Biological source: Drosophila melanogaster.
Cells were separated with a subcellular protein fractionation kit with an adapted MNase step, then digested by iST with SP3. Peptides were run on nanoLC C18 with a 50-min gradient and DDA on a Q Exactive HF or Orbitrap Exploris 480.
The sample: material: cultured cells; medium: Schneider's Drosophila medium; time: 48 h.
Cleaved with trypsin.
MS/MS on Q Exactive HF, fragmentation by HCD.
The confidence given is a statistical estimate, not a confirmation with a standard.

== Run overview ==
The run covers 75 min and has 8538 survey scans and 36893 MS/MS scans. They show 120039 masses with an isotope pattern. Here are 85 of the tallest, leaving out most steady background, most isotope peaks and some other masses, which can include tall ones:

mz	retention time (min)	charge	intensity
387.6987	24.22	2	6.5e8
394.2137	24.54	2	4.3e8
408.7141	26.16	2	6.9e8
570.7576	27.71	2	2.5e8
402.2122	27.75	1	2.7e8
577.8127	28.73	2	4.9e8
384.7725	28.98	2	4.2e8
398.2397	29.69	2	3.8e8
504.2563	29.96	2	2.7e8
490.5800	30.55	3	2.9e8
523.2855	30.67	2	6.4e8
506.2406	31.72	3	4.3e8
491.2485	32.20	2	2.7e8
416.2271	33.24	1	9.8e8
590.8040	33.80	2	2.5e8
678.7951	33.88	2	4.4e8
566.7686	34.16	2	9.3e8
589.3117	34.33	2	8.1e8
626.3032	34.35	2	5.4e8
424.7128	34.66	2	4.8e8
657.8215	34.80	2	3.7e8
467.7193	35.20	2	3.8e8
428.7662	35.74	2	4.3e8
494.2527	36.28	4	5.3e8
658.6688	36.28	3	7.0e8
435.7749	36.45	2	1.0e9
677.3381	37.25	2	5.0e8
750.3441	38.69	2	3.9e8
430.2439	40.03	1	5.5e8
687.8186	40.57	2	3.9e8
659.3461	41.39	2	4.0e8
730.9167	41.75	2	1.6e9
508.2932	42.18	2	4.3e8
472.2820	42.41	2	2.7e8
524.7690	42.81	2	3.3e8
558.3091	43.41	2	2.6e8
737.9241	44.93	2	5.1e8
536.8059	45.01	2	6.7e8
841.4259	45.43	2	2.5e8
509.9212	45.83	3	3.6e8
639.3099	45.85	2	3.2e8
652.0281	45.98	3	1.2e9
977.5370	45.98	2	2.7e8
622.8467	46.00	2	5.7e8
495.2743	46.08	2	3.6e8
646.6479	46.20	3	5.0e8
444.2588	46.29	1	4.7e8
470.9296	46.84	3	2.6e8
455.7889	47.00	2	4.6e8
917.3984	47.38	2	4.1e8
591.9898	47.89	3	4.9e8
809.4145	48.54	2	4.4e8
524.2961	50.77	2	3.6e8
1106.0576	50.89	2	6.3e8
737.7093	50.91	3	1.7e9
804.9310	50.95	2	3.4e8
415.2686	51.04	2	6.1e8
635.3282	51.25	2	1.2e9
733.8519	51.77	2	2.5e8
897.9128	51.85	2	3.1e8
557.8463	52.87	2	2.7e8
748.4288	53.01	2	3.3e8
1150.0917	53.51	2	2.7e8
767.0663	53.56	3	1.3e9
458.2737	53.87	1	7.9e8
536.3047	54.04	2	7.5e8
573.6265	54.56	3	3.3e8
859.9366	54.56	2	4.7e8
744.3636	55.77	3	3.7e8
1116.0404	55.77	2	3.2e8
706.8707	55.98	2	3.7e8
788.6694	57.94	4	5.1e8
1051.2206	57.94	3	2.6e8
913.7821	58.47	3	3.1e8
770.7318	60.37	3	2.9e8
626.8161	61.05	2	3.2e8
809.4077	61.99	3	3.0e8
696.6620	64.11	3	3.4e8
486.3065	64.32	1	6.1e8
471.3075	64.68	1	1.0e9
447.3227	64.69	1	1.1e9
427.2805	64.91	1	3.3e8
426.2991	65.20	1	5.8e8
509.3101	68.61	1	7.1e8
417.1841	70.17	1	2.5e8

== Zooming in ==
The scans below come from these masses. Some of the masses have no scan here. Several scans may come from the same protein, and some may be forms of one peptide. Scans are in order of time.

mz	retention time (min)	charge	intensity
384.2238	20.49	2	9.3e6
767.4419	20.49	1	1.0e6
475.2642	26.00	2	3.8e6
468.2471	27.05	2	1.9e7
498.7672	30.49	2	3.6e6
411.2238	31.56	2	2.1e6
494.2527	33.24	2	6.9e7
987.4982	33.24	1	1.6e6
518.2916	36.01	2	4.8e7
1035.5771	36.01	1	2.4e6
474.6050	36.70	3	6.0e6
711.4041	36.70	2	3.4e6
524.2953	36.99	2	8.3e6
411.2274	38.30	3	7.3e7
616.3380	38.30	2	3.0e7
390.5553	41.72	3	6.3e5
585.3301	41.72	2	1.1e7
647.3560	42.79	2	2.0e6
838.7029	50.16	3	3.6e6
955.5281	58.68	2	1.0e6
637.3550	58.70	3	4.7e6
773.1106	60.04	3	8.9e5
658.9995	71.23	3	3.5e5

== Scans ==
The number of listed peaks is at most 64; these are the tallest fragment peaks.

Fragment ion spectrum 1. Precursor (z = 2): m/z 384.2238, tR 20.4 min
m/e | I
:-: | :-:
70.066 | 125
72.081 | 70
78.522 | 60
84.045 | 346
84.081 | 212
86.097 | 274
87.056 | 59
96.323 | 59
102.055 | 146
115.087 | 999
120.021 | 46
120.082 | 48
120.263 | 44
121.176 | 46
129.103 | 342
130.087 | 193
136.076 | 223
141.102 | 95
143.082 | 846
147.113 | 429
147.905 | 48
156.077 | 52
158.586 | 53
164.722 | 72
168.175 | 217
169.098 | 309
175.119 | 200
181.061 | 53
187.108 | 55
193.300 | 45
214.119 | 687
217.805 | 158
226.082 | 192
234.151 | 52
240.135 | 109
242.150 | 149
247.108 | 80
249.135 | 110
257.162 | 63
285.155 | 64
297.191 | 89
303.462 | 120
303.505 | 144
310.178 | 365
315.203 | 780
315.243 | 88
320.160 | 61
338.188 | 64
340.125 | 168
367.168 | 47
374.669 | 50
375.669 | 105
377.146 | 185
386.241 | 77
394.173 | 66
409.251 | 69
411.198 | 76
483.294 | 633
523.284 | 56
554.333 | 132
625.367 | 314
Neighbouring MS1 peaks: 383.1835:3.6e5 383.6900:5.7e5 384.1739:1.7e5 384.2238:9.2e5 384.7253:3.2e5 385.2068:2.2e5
Peptide: AAAAPAPAK [0.99]
Source protein: Large ribosomal subunit protein eL22 (RpL22, P50887)
Peak labels: y1 +K at 147.113 | y3 +PA at 315.203 | y4 +A at 386.241 | y5 +P at 483.294 | y5(2+) at 242.150 | y6 +A at 554.333 | y7 +A at 625.367 | b2 +AA at 143.082 | b3 +A at 214.119 | b4 +A at 285.155 | y1-18 at 129.103 | y1-17 at 130.087 | y3-18 at 297.191 | a2 at 115.087 | a4 at 257.162 | int AP-28 at 141.102 | int AP at 169.098 | int AAP at 240.135 | P immonium at 70.066 | K-17 immonium at 84.081

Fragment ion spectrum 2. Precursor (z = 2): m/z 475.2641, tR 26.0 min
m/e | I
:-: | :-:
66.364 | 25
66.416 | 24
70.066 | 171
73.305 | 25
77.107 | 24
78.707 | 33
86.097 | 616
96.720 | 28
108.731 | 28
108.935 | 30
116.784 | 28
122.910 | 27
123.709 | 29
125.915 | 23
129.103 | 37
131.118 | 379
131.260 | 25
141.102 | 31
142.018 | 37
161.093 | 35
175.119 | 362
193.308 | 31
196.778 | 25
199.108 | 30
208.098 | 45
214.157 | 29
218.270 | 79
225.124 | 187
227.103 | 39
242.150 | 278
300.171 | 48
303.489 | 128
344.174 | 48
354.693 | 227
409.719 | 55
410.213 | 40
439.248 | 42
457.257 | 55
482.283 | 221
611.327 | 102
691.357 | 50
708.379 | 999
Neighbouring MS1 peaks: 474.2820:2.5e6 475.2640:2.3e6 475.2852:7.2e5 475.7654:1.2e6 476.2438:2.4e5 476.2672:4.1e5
Peptide: LQPEGLHR [0.75]
Source protein: Inosine triphosphate pyrophosphatase (CG8891, Q9VMW7), if the peptide is right
Peak labels: y1 +R at 175.119 | y4 +GLH at 482.283 | y5 +E at 611.327 | y6 +P at 708.379 | y6(2+) at 354.693 | b2 +LQ at 242.150 | y6-17 at 691.357 | y7-18(2+) at 409.719 | y7-17(2+) at 410.213 | b2-17 at 225.124 | a2 at 214.157 | int PE-28 at 199.108 | int PE at 227.103 | P immonium at 70.066 | L/I immonium at 86.097

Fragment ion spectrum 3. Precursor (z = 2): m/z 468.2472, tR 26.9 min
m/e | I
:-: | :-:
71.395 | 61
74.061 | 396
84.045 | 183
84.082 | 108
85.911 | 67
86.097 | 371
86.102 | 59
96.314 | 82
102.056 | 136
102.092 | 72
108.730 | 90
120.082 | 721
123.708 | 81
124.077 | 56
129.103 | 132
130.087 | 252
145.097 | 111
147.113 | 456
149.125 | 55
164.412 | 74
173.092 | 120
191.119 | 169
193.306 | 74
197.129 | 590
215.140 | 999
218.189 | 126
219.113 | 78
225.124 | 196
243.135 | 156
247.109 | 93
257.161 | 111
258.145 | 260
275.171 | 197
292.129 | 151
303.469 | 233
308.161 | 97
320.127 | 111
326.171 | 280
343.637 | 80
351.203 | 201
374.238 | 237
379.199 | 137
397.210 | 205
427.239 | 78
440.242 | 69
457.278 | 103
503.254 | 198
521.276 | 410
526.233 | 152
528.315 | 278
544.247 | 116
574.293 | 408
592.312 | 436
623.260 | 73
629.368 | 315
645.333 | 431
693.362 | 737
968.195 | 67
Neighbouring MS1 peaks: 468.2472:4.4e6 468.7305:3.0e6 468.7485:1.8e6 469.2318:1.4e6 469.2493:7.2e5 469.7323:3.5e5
Peptide: ELTAM[Oxidation]VQK [0.99]
Source protein: Small ribosomal subunit protein uS3 (RpS3, Q06559)
Peak labels: y1 +K at 147.113 | y2 +Q at 275.171 | y3 +V at 374.238 | y4 +M[Oxidation] at 521.276 | y5 +A at 592.312 | y6 +T at 693.362 | b2 +EL at 243.135 | y1-18 at 129.103 | y1-17 at 130.087 | y2-18 at 257.161 | y2-17 at 258.145 | y4-64 at 457.278 | y5-64 at 528.315 | b2-18 at 225.124 | b3-18 at 326.171 | b4-18 at 397.210 | b5-18 at 544.247 | a1 at 102.056 | a2 at 215.140 | int TA-28 at 145.097 | int TA at 173.092 | int M[Oxidation]V at 247.109 | int TAM[Oxidation] at 320.127 | T immonium at 74.061 | E-18 immonium at 84.045 | K-17 immonium at 84.082 | L/I immonium at 86.097
Likely interfering peptide: SGFAAEAQR [z=2] - b3 at 292.129 | y4 at 503.254 | y5 at 574.293 | y6 at 645.333

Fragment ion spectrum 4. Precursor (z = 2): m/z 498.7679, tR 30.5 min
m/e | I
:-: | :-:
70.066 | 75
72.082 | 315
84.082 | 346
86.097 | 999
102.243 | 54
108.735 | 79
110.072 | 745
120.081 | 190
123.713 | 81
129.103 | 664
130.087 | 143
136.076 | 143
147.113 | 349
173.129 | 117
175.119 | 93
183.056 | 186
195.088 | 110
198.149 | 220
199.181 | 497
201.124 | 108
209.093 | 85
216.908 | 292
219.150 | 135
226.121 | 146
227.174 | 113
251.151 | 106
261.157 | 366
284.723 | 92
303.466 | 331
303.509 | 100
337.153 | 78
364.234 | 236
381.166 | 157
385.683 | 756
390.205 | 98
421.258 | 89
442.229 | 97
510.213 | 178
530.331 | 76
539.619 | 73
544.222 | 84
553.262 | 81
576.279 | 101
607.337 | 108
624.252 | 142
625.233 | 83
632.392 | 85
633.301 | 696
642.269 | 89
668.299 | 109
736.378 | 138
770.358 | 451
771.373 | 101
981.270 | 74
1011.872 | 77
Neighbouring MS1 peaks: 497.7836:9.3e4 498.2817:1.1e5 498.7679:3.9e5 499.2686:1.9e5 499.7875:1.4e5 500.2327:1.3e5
Peptide: LLHGWENK [0.99]
Source protein: Inosine triphosphate pyrophosphatase (CG8891, Q9VMW7)
Peak labels: y1 +K at 147.113 | y2 +N at 261.157 | y3 +E at 390.205 | y4 +W at 576.279 | y5 +G at 633.301 | y6 +H at 770.358 | y6(2+) at 385.683 | y7(2+) +L at 442.229 | b2 +LL at 227.174 | b3 +H at 364.234 | b4 +G at 421.258 | b5 +W at 607.337 | b6 +E at 736.378 | y1-18 at 129.103 | y1-17 at 130.087 | a2 at 199.181 | int HG at 195.088 | int LH at 251.151 | int HGW at 381.166 | int HGWE at 510.213 | K-17 immonium at 84.082 | L/I immonium at 86.097 | H immonium at 110.072

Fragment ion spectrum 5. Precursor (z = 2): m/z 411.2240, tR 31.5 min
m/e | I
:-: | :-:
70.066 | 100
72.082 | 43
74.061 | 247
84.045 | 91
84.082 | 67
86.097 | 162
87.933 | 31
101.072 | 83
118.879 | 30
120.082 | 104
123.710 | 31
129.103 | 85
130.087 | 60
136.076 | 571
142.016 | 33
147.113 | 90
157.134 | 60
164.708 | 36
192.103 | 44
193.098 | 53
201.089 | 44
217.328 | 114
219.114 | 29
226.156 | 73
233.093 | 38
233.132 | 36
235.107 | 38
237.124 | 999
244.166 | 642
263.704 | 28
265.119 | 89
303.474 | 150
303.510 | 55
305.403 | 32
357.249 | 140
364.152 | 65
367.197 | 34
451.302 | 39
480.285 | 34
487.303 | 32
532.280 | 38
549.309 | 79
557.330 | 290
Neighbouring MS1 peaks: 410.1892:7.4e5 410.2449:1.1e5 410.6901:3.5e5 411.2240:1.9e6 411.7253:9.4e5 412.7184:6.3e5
Peptide: TYAELPK [0.90]
Source protein: Inosine triphosphate pyrophosphatase (CG8891, Q9VMW7)
Peak labels: y1 +K at 147.113 | y2 +P at 244.166 | y3 +L at 357.249 | y5 +AE at 557.330 | b2 +TY at 265.119 | y1-18 at 129.103 | y1-17 at 130.087 | y2-18 at 226.156 | a1 at 74.061 | a2 at 237.124 | int AE at 201.089 | int YA at 235.107 | int YAE at 364.152 | P immonium at 70.066 | E-18 immonium at 84.045 | K-17 immonium at 84.082 | L/I immonium at 86.097 | Y immonium at 136.076

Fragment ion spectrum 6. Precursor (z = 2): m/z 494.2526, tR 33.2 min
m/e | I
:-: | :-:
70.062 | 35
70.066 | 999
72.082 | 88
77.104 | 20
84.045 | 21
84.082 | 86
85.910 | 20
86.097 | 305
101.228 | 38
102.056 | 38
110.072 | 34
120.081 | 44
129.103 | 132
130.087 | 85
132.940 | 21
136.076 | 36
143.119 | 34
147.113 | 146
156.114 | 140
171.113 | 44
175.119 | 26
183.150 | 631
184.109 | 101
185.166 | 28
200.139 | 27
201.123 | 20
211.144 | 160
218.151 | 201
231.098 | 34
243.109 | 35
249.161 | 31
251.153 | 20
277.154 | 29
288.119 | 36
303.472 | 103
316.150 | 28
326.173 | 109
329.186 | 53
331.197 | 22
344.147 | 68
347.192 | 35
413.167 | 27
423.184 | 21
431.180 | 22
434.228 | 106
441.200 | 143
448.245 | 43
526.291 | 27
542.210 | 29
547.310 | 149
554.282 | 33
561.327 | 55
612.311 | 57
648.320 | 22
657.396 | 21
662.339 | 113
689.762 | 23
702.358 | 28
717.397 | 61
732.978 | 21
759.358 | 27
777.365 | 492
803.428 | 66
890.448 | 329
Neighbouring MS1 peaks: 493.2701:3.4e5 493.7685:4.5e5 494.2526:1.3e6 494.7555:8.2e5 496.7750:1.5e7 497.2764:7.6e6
Peptide: PLDDLSEAK [0.99]
Source protein: Small ribosomal subunit protein uS3 (RpS3, Q06559)
Peak labels: y1 +K at 147.113 | y2 +A at 218.151 | y3 +E at 347.192 | y4 +S at 434.228 | y5 +L at 547.310 | y6 +D at 662.339 | y7 +D at 777.365 | y8 +L at 890.448 | b2 +PL at 211.144 | b3 +D at 326.173 | b4 +D at 441.200 | b5 +L at 554.282 | y1-18 at 129.103 | y1-17 at 130.087 | y2-18 at 200.139 | y2-17 at 201.123 | y3-18 at 329.186 | y7-18 at 759.358 | b4-18 at 423.184 | a2 at 183.150 | a5 at 526.291 | int SEA at 288.119 | int DLS at 316.150 | int LDD at 344.147 | int DDLS at 431.180 | P immonium at 70.066 | E-18 immonium at 84.045 | K-17 immonium at 84.082 | L/I immonium at 86.097 | E immonium at 102.056

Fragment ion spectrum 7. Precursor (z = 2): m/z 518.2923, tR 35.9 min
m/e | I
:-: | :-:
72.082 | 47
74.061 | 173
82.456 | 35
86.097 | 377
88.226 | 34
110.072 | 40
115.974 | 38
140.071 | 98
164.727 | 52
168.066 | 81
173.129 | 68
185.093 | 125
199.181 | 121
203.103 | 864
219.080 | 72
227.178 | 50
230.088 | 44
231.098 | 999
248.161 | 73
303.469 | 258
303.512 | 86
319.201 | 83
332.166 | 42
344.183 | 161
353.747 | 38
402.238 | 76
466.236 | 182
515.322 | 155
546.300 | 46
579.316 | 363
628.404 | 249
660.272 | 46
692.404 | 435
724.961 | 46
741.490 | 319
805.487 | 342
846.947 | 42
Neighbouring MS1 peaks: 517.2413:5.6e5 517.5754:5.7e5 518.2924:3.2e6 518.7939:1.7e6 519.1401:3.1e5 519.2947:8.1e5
Peptide: TEIIIM[Oxidation]ATK [0.99]
Source protein: Small ribosomal subunit protein uS3 (RpS3, Q06559)
Peak labels: y2 +TK at 248.161 | y3 +A at 319.201 | y4 +M[Oxidation] at 466.236 | y5 +I at 579.316 | y6 +I at 692.404 | y7 +I at 805.487 | b2 +TE at 231.098 | b3 +I at 344.183 | y4-64 at 402.238 | y5-64 at 515.322 | y6-64 at 628.404 | y7-64 at 741.490 | a1 at 74.061 | a2 at 203.103 | int II-28 at 199.181 | int M[Oxidation]A at 219.080 | int II at 227.178 | int IM[Oxidation]A at 332.166 | L/I immonium at 86.097

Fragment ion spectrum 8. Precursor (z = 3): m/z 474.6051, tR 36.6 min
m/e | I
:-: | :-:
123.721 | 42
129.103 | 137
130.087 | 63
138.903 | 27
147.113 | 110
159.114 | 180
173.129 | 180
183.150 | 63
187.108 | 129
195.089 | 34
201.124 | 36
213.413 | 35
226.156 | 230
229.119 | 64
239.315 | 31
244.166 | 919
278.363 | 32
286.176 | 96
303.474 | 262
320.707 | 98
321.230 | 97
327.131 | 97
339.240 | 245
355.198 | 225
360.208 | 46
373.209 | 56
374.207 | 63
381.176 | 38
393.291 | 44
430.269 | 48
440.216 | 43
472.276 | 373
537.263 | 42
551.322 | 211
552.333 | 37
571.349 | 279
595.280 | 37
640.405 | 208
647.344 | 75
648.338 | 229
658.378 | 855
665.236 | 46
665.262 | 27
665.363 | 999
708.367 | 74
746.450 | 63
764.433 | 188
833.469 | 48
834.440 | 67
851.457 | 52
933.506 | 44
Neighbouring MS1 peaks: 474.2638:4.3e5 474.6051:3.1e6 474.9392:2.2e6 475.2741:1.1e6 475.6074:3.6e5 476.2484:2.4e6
Peptide: KPLPDNVSVVEPK [0.99]
Source protein: Small ribosomal subunit protein uS3 (RpS3, Q06559)
Peak labels: y1 +K at 147.113 | y2 +P at 244.166 | y3 +E at 373.209 | y3(2+) at 187.108 | y4 +V at 472.276 | y5 +V at 571.349 | y5(2+) at 286.176 | y6 +S at 658.378 | b2 +KP at 226.156 | b3 +L at 339.240 | b5 +PD at 551.322 | b6 +N at 665.363 | b7 +V at 764.433 | b8 +S at 851.457 | y1-18 at 129.103 | y1-17 at 130.087 | y3-18 at 355.198 | b3-18 at 321.230 | b6-17 at 648.338 | b7-17(2+) at 374.207 | b8-17 at 834.440 | b9-17 at 933.506 | int VE-28 at 201.124 | int VE at 229.119 | int PDN at 327.131 | int LPDN at 440.216

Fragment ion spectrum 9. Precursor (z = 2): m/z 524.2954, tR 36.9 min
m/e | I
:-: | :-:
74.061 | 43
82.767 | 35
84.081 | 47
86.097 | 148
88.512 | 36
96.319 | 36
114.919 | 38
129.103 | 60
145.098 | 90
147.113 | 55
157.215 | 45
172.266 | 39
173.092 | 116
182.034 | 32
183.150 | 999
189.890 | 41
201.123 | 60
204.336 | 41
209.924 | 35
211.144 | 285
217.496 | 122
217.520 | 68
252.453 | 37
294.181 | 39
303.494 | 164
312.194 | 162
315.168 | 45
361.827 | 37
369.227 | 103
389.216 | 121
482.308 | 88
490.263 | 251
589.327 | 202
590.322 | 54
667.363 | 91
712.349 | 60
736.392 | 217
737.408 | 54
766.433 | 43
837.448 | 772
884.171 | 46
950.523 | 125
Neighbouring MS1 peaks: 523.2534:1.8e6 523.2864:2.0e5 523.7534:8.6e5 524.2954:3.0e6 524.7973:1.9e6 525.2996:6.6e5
Peptide: PITFVTGNAK [0.99]
Source protein: Inosine triphosphate pyrophosphatase (CG8891, Q9VMW7)
Peak labels: y1 +K at 147.113 | y4 +GNA at 389.216 | y5 +T at 490.263 | y6 +V at 589.327 | y7 +F at 736.392 | y8 +T at 837.448 | y9 +I at 950.523 | b2 +PI at 211.144 | b3 +T at 312.194 | y1-18 at 129.103 | y2-17 at 201.123 | y3-17 at 315.168 | b3-18 at 294.181 | a2 at 183.150 | T immonium at 74.061 | K-17 immonium at 84.081 | L/I immonium at 86.097

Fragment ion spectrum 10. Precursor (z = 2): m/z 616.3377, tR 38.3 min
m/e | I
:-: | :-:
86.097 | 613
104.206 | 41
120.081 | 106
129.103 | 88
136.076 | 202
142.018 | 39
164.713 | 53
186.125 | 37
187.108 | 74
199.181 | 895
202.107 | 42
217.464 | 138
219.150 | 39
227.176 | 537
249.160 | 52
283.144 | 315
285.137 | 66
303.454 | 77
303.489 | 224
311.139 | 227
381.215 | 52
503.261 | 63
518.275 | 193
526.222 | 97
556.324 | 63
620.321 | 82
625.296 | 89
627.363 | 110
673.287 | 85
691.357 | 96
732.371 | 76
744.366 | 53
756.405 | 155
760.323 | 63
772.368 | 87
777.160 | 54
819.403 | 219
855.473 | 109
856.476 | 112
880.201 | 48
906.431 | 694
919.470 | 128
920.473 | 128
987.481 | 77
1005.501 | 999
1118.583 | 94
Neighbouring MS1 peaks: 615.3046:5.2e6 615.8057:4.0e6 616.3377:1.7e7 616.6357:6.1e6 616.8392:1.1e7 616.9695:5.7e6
Peptide: LIVSSDVHFSK [0.99]
Source protein: Large ribosomal subunit protein eL22 (RpL22, P50887)
Peak labels: y3 +FSK at 381.215 | y4 +H at 518.275 | y6 +DV at 732.371 | y7 +S at 819.403 | y8 +S at 906.431 | y9 +V at 1005.501 | y9(2+) at 503.261 | y10 +I at 1118.583 | b2 +LI at 227.176 | y1-18 at 129.103 | y9-18 at 987.481 | a2 at 199.181 | int VS at 187.108 | int HF at 285.137 | L/I immonium at 86.097 | F immonium at 120.081

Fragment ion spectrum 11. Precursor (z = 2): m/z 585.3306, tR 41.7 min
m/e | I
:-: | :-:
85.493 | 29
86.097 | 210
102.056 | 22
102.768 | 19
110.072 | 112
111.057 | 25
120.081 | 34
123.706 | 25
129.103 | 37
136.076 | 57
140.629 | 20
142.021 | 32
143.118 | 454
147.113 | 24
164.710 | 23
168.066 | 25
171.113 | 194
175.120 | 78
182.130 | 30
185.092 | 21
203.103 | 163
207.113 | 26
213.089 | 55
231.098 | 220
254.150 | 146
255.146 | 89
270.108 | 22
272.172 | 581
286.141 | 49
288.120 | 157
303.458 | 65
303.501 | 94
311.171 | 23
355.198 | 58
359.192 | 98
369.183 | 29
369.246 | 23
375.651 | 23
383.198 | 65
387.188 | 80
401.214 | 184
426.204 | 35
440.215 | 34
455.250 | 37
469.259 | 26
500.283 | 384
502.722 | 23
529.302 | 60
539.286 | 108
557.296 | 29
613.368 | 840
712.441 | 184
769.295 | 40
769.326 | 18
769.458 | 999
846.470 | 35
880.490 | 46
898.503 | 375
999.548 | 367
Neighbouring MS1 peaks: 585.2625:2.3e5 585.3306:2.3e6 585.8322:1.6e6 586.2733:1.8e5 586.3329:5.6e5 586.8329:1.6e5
Peptide: GITEGVIVEPR [0.99]
Source protein: Inosine triphosphate pyrophosphatase (CG8891, Q9VMW7)
Peak labels: y1 +R at 175.120 | y2 +P at 272.172 | y3 +E at 401.214 | y4 +V at 500.283 | y5 +I at 613.368 | y6 +V at 712.441 | y9 +TEG at 999.548 | b2 +GI at 171.113 | b6 at 557.296 | y2-17 at 255.146 | b3-18 at 254.150 | b4-18 at 383.198 | b5-18 at 440.215 | b6-18 at 539.286 | b9-18 at 880.490 | a2 at 143.118 | a6 at 529.302 | int TE-28 at 203.103 | int TE-18 at 213.089 | int TE at 231.098 | int TEG-18 at 270.108 | int EGV at 286.141 | int TEG at 288.120 | int TEGV at 387.188 | L/I immonium at 86.097 | E immonium at 102.056

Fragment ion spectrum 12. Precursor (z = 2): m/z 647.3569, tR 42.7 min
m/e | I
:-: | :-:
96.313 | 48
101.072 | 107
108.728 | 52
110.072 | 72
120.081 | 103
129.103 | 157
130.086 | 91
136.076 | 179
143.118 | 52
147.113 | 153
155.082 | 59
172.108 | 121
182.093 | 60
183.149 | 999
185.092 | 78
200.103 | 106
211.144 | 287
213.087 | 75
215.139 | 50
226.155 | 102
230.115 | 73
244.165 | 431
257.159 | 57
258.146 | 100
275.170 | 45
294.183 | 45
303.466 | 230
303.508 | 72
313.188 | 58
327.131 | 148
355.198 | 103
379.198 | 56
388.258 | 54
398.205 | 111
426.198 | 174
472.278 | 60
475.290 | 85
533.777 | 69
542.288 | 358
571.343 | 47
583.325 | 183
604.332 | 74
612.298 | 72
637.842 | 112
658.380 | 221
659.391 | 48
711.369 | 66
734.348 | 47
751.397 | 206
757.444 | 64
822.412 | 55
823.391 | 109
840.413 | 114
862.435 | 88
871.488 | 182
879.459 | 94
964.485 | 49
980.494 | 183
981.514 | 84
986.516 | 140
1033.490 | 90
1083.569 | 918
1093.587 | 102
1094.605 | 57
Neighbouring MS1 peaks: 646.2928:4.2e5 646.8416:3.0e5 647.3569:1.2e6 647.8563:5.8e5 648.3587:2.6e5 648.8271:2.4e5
Compared with scan 8, this peptide measures about 128.09 Da lighter. Shared peaks include that scan's y1, y2, y4, y5 and y6. Shifted by that mass: scan 8's b3 to 211.144 (b2 here).
Peptide: PLPDNVSVVEPK [0.99]
Source protein: Small ribosomal subunit protein uS3 (RpS3, Q06559)
Peak labels: y1 +K at 147.113 | y2 +P at 244.165 | y4 +VE at 472.278 | y5 +V at 571.343 | y6 +S at 658.380 | y7 +V at 757.444 | y8 +N at 871.488 | y9 +D at 986.516 | y10 +P at 1083.569 | y10(2+) at 542.288 | b2 +PL at 211.144 | y1-18 at 129.103 | y1-17 at 130.086 | y2-18 at 226.155 | y3-18 at 355.198 | y10-17(2+) at 533.777 | a2 at 183.149 | int PD-28 at 185.092 | int PD at 213.087 | int PDN at 327.131 | int PDNV at 426.198 | int PDNVSV at 612.298

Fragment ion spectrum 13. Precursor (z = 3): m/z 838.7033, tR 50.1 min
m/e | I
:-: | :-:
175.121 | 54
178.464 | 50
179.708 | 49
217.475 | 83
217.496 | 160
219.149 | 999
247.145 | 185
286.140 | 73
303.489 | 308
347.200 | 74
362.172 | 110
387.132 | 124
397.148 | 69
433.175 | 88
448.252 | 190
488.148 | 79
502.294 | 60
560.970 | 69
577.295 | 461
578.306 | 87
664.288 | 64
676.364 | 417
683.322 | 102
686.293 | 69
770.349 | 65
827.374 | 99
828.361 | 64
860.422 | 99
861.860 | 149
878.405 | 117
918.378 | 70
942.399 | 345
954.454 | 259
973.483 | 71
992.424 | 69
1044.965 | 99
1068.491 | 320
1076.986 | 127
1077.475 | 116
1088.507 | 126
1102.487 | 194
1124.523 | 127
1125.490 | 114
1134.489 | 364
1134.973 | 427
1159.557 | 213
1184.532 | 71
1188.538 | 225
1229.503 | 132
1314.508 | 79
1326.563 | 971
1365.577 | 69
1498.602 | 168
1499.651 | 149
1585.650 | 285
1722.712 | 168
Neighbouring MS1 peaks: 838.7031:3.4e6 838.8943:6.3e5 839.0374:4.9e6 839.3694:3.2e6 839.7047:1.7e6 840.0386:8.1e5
Peptide: FVDGLM[+15.9949]IHSGDPC[+58.0055]NDYVETATR [0.90]
Source protein: Small ribosomal subunit protein uS3 (RpS3, Q06559)
Peak labels: y1 +R at 175.121 | y3 +AT at 347.200 | y4 +T at 448.252 | y5 +E at 577.295 | y6 +V at 676.364 | y8 +DY at 954.454 | y9 +N at 1068.491 | y10 +C[+58.0055] at 1229.503 | y11 +P at 1326.563 | y13 +GD at 1498.602 | y14 +S at 1585.650 | y15 +H at 1722.712 | y15(2+) at 861.860 | y19(2+) at 1076.986 | y20(2+) +D at 1134.489 | b2 +FV at 247.145 | b3 +D at 362.172 | b11 at 1188.538 | y19-64(2+) at 1044.965 | y20-64(2+) at 1102.487 | y20-18(2+) at 1125.490 | a2 at 219.149 | int DGL at 286.140 | int HSGD at 397.148 | int DGLM[+15.9949] at 433.175 | int DPC[+58.0055]N at 488.148

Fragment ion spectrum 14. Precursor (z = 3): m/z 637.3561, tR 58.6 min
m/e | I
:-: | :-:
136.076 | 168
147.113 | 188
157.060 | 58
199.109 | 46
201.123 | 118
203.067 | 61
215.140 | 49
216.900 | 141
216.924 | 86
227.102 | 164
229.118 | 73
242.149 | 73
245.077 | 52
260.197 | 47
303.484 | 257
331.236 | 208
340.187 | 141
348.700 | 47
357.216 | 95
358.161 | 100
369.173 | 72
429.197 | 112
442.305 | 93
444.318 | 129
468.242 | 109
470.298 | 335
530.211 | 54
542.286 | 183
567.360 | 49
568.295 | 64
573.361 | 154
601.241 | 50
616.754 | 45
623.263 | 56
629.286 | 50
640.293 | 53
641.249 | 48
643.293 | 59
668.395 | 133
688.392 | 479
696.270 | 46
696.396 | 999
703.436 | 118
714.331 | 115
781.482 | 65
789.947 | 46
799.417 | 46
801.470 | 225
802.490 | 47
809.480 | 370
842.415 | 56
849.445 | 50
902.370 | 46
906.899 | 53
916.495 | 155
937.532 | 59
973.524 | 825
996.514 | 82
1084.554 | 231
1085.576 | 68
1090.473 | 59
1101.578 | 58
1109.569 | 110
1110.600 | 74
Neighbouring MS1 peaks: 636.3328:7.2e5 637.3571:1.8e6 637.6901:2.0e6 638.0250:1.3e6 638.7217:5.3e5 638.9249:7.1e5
Peptide: KIDLPELQGDIDEIAIK [0.99]
Source protein: Inosine triphosphate pyrophosphatase (CG8891, Q9VMW7)
Peak labels: y1 +K at 147.113 | y2 +I at 260.197 | y3 +A at 331.236 | y4 +I at 444.318 | y5 +E at 573.361 | y6 +D at 688.392 | y7 +I at 801.470 | y8 +D at 916.495 | y9 +G at 973.524 | y10 +Q at 1101.578 | b3 +KID at 357.216 | b4 +L at 470.298 | b5 +P at 567.360 | b6 +E at 696.396 | b6(2+) at 348.700 | b7 +L at 809.480 | b8 +Q at 937.532 | b10 +GD at 1109.569 | y10-17 at 1084.554 | y10-18(2+) at 542.286 | b3-17 at 340.187 | a4 at 442.305 | a6 at 668.395 | a7 at 781.482 | int PE-28 at 199.109 | int ID-28 at 201.123 | int PE at 227.102 | int ID at 229.118 | int LQ at 242.149 | int DE at 245.077 | int IDE at 358.161 | int DEIA at 429.197 | int PELQGD at 640.293

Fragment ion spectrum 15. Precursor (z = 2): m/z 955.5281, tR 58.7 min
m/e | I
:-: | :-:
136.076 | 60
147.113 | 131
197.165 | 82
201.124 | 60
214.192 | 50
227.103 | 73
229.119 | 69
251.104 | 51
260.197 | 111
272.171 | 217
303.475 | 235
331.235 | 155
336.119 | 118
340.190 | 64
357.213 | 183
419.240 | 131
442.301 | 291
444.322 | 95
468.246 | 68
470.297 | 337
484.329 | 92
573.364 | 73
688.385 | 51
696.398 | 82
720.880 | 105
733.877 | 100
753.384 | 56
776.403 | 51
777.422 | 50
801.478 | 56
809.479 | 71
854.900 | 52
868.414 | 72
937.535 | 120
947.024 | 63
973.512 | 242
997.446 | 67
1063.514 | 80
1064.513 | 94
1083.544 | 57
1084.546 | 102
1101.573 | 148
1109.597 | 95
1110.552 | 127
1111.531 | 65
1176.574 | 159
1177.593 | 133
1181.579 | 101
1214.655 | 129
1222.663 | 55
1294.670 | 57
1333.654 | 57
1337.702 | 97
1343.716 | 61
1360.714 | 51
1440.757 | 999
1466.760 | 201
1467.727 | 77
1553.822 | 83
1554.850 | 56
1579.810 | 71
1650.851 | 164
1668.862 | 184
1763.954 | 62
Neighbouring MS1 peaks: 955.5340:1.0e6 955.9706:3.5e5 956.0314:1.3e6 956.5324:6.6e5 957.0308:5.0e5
Same neutral mass as scan 14, at another charge and at about the same time. The peaks in common include that scan's y2, y3, y4, y5, y6, y7, y9 and y10.
Peptide: KIDLPELQGDIDEIAIK [0.99]
Source protein: Inosine triphosphate pyrophosphatase (CG8891, Q9VMW7)
Peak labels: y1 +K at 147.113 | y2 +I at 260.197 | y3 +A at 331.235 | y4 +I at 444.322 | y5 +E at 573.364 | y6 +D at 688.385 | y7 +I at 801.478 | y9 +GD at 973.512 | y10 +Q at 1101.573 | y11 +L at 1214.655 | y12 +E at 1343.716 | y13 +P at 1440.757 | y13(2+) at 720.880 | y14 +L at 1553.822 | y14(2+) at 777.422 | y15 +D at 1668.862 | b3 +KID at 357.213 | b4 +L at 470.297 | b6 +PE at 696.398 | b7 +L at 809.479 | b8 +Q at 937.535 | b10 +GD at 1109.597 | b11 +I at 1222.663 | b12 +D at 1337.702 | b13 +E at 1466.760 | b13(2+) at 733.877 | b14 +I at 1579.810 | b15 +A at 1650.851 | b16 +I at 1763.954 | y10-17 at 1084.546 | b3-17 at 340.190 | a2 at 214.192 | a4 at 442.301 | p-17(2+) at 947.024 | int ID-28 at 201.124 | int PE at 227.103 | int ID at 229.119 | int PELQ at 468.246

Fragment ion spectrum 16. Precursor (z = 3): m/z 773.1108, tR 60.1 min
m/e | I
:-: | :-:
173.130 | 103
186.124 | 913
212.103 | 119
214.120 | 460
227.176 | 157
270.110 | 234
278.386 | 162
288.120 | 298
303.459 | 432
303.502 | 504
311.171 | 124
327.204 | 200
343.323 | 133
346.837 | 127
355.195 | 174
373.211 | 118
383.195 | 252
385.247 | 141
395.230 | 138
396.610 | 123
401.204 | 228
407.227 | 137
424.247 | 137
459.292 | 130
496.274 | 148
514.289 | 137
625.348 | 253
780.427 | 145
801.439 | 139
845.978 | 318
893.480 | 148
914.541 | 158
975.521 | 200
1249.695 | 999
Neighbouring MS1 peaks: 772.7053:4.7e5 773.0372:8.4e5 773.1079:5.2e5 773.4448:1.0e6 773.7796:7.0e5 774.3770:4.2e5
Peptide: ESALILLQTVPTHIQVDAIQK [0.90]
Source protein: Zinc transporter 63C, isoform F (ZnT63C, M9PEG6)
Peak labels: y4 at 459.292 | y7 +QVD at 801.439 | y8 +I at 914.541 | y11 +PTH at 1249.695 | y11(2+) at 625.348 | y15(2+) at 845.978 | b3 +ESA at 288.120 | b4 +L at 401.204 | b5 +I at 514.289 | y14-18(2+) at 780.427 | b3-18 at 270.110 | b4-18 at 383.195 | b5-18 at 496.274 | a4 at 373.211 | int LI at 227.176 | int SALI at 385.247

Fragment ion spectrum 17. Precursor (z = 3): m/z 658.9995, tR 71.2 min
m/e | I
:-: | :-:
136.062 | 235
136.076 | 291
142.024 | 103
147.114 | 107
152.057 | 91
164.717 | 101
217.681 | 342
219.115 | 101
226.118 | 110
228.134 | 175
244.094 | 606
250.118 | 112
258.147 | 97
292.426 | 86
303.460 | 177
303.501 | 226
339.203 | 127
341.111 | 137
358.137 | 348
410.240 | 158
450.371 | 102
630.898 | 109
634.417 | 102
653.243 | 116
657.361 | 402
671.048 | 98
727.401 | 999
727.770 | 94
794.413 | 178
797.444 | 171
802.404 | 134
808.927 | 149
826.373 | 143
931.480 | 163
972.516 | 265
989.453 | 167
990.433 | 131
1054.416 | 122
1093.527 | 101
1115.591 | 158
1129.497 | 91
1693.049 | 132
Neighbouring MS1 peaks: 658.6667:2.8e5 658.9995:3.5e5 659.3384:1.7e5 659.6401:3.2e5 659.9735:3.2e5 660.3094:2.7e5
Peptide: unknown

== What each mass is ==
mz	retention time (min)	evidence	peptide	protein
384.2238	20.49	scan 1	AAAAPAPAK	RpL22
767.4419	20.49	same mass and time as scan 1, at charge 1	AAAAPAPAK	RpL22
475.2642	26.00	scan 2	LQPEGLHR (uncertain)	CG8891, if the peptide is right
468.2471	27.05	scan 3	ELTAM[Oxidation]VQK	RpS3
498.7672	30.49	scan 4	LLHGWENK	CG8891
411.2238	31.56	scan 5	TYAELPK	CG8891
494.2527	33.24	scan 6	PLDDLSEAK	RpS3
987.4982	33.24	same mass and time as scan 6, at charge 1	PLDDLSEAK	RpS3
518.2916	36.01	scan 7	TEIIIM[Oxidation]ATK	RpS3
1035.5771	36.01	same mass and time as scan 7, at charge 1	TEIIIM[Oxidation]ATK	RpS3
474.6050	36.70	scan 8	KPLPDNVSVVEPK	RpS3
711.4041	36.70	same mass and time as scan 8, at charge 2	KPLPDNVSVVEPK	RpS3
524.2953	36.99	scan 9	PITFVTGNAK	CG8891
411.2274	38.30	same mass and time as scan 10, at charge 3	LIVSSDVHFSK	RpL22
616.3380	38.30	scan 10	LIVSSDVHFSK	RpL22
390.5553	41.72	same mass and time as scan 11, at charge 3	GITEGVIVEPR	CG8891
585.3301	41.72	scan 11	GITEGVIVEPR	CG8891
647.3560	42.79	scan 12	PLPDNVSVVEPK	RpS3
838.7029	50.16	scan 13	FVDGLM[+15.9949]IHSGDPC[+58.0055]NDYVETATR	RpS3
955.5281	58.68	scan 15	KIDLPELQGDIDEIAIK	CG8891
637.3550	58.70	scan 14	KIDLPELQGDIDEIAIK	CG8891
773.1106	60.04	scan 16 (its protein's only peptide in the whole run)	ESALILLQTVPTHIQVDAIQK	ZnT63C (rests on one peptide)
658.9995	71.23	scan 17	unknown	-

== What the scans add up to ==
- Scans 1 and 10: 2 peptides of Large ribosomal subunit protein eL22 (RpL22, P50887). These scans cover residues 105-113 and 241-251 of its 299 residues.
- Scans 3, 6, 7, 8, 12 and 13: 6 peptides of Small ribosomal subunit protein uS3 (RpS3, Q06559). These scans cover residues 48-56, 70-77, 154-175, 204-216 and 236-244 of its 246 residues.
- Scans 4, 5, 9, 11, 14 and 15: 5 peptides of Inosine triphosphate pyrophosphatase (CG8891, Q9VMW7). These scans cover residues 4-13, 34-50, 98-105, 128-138 and 157-163 of its 191 residues. Scan 2 may belong here too.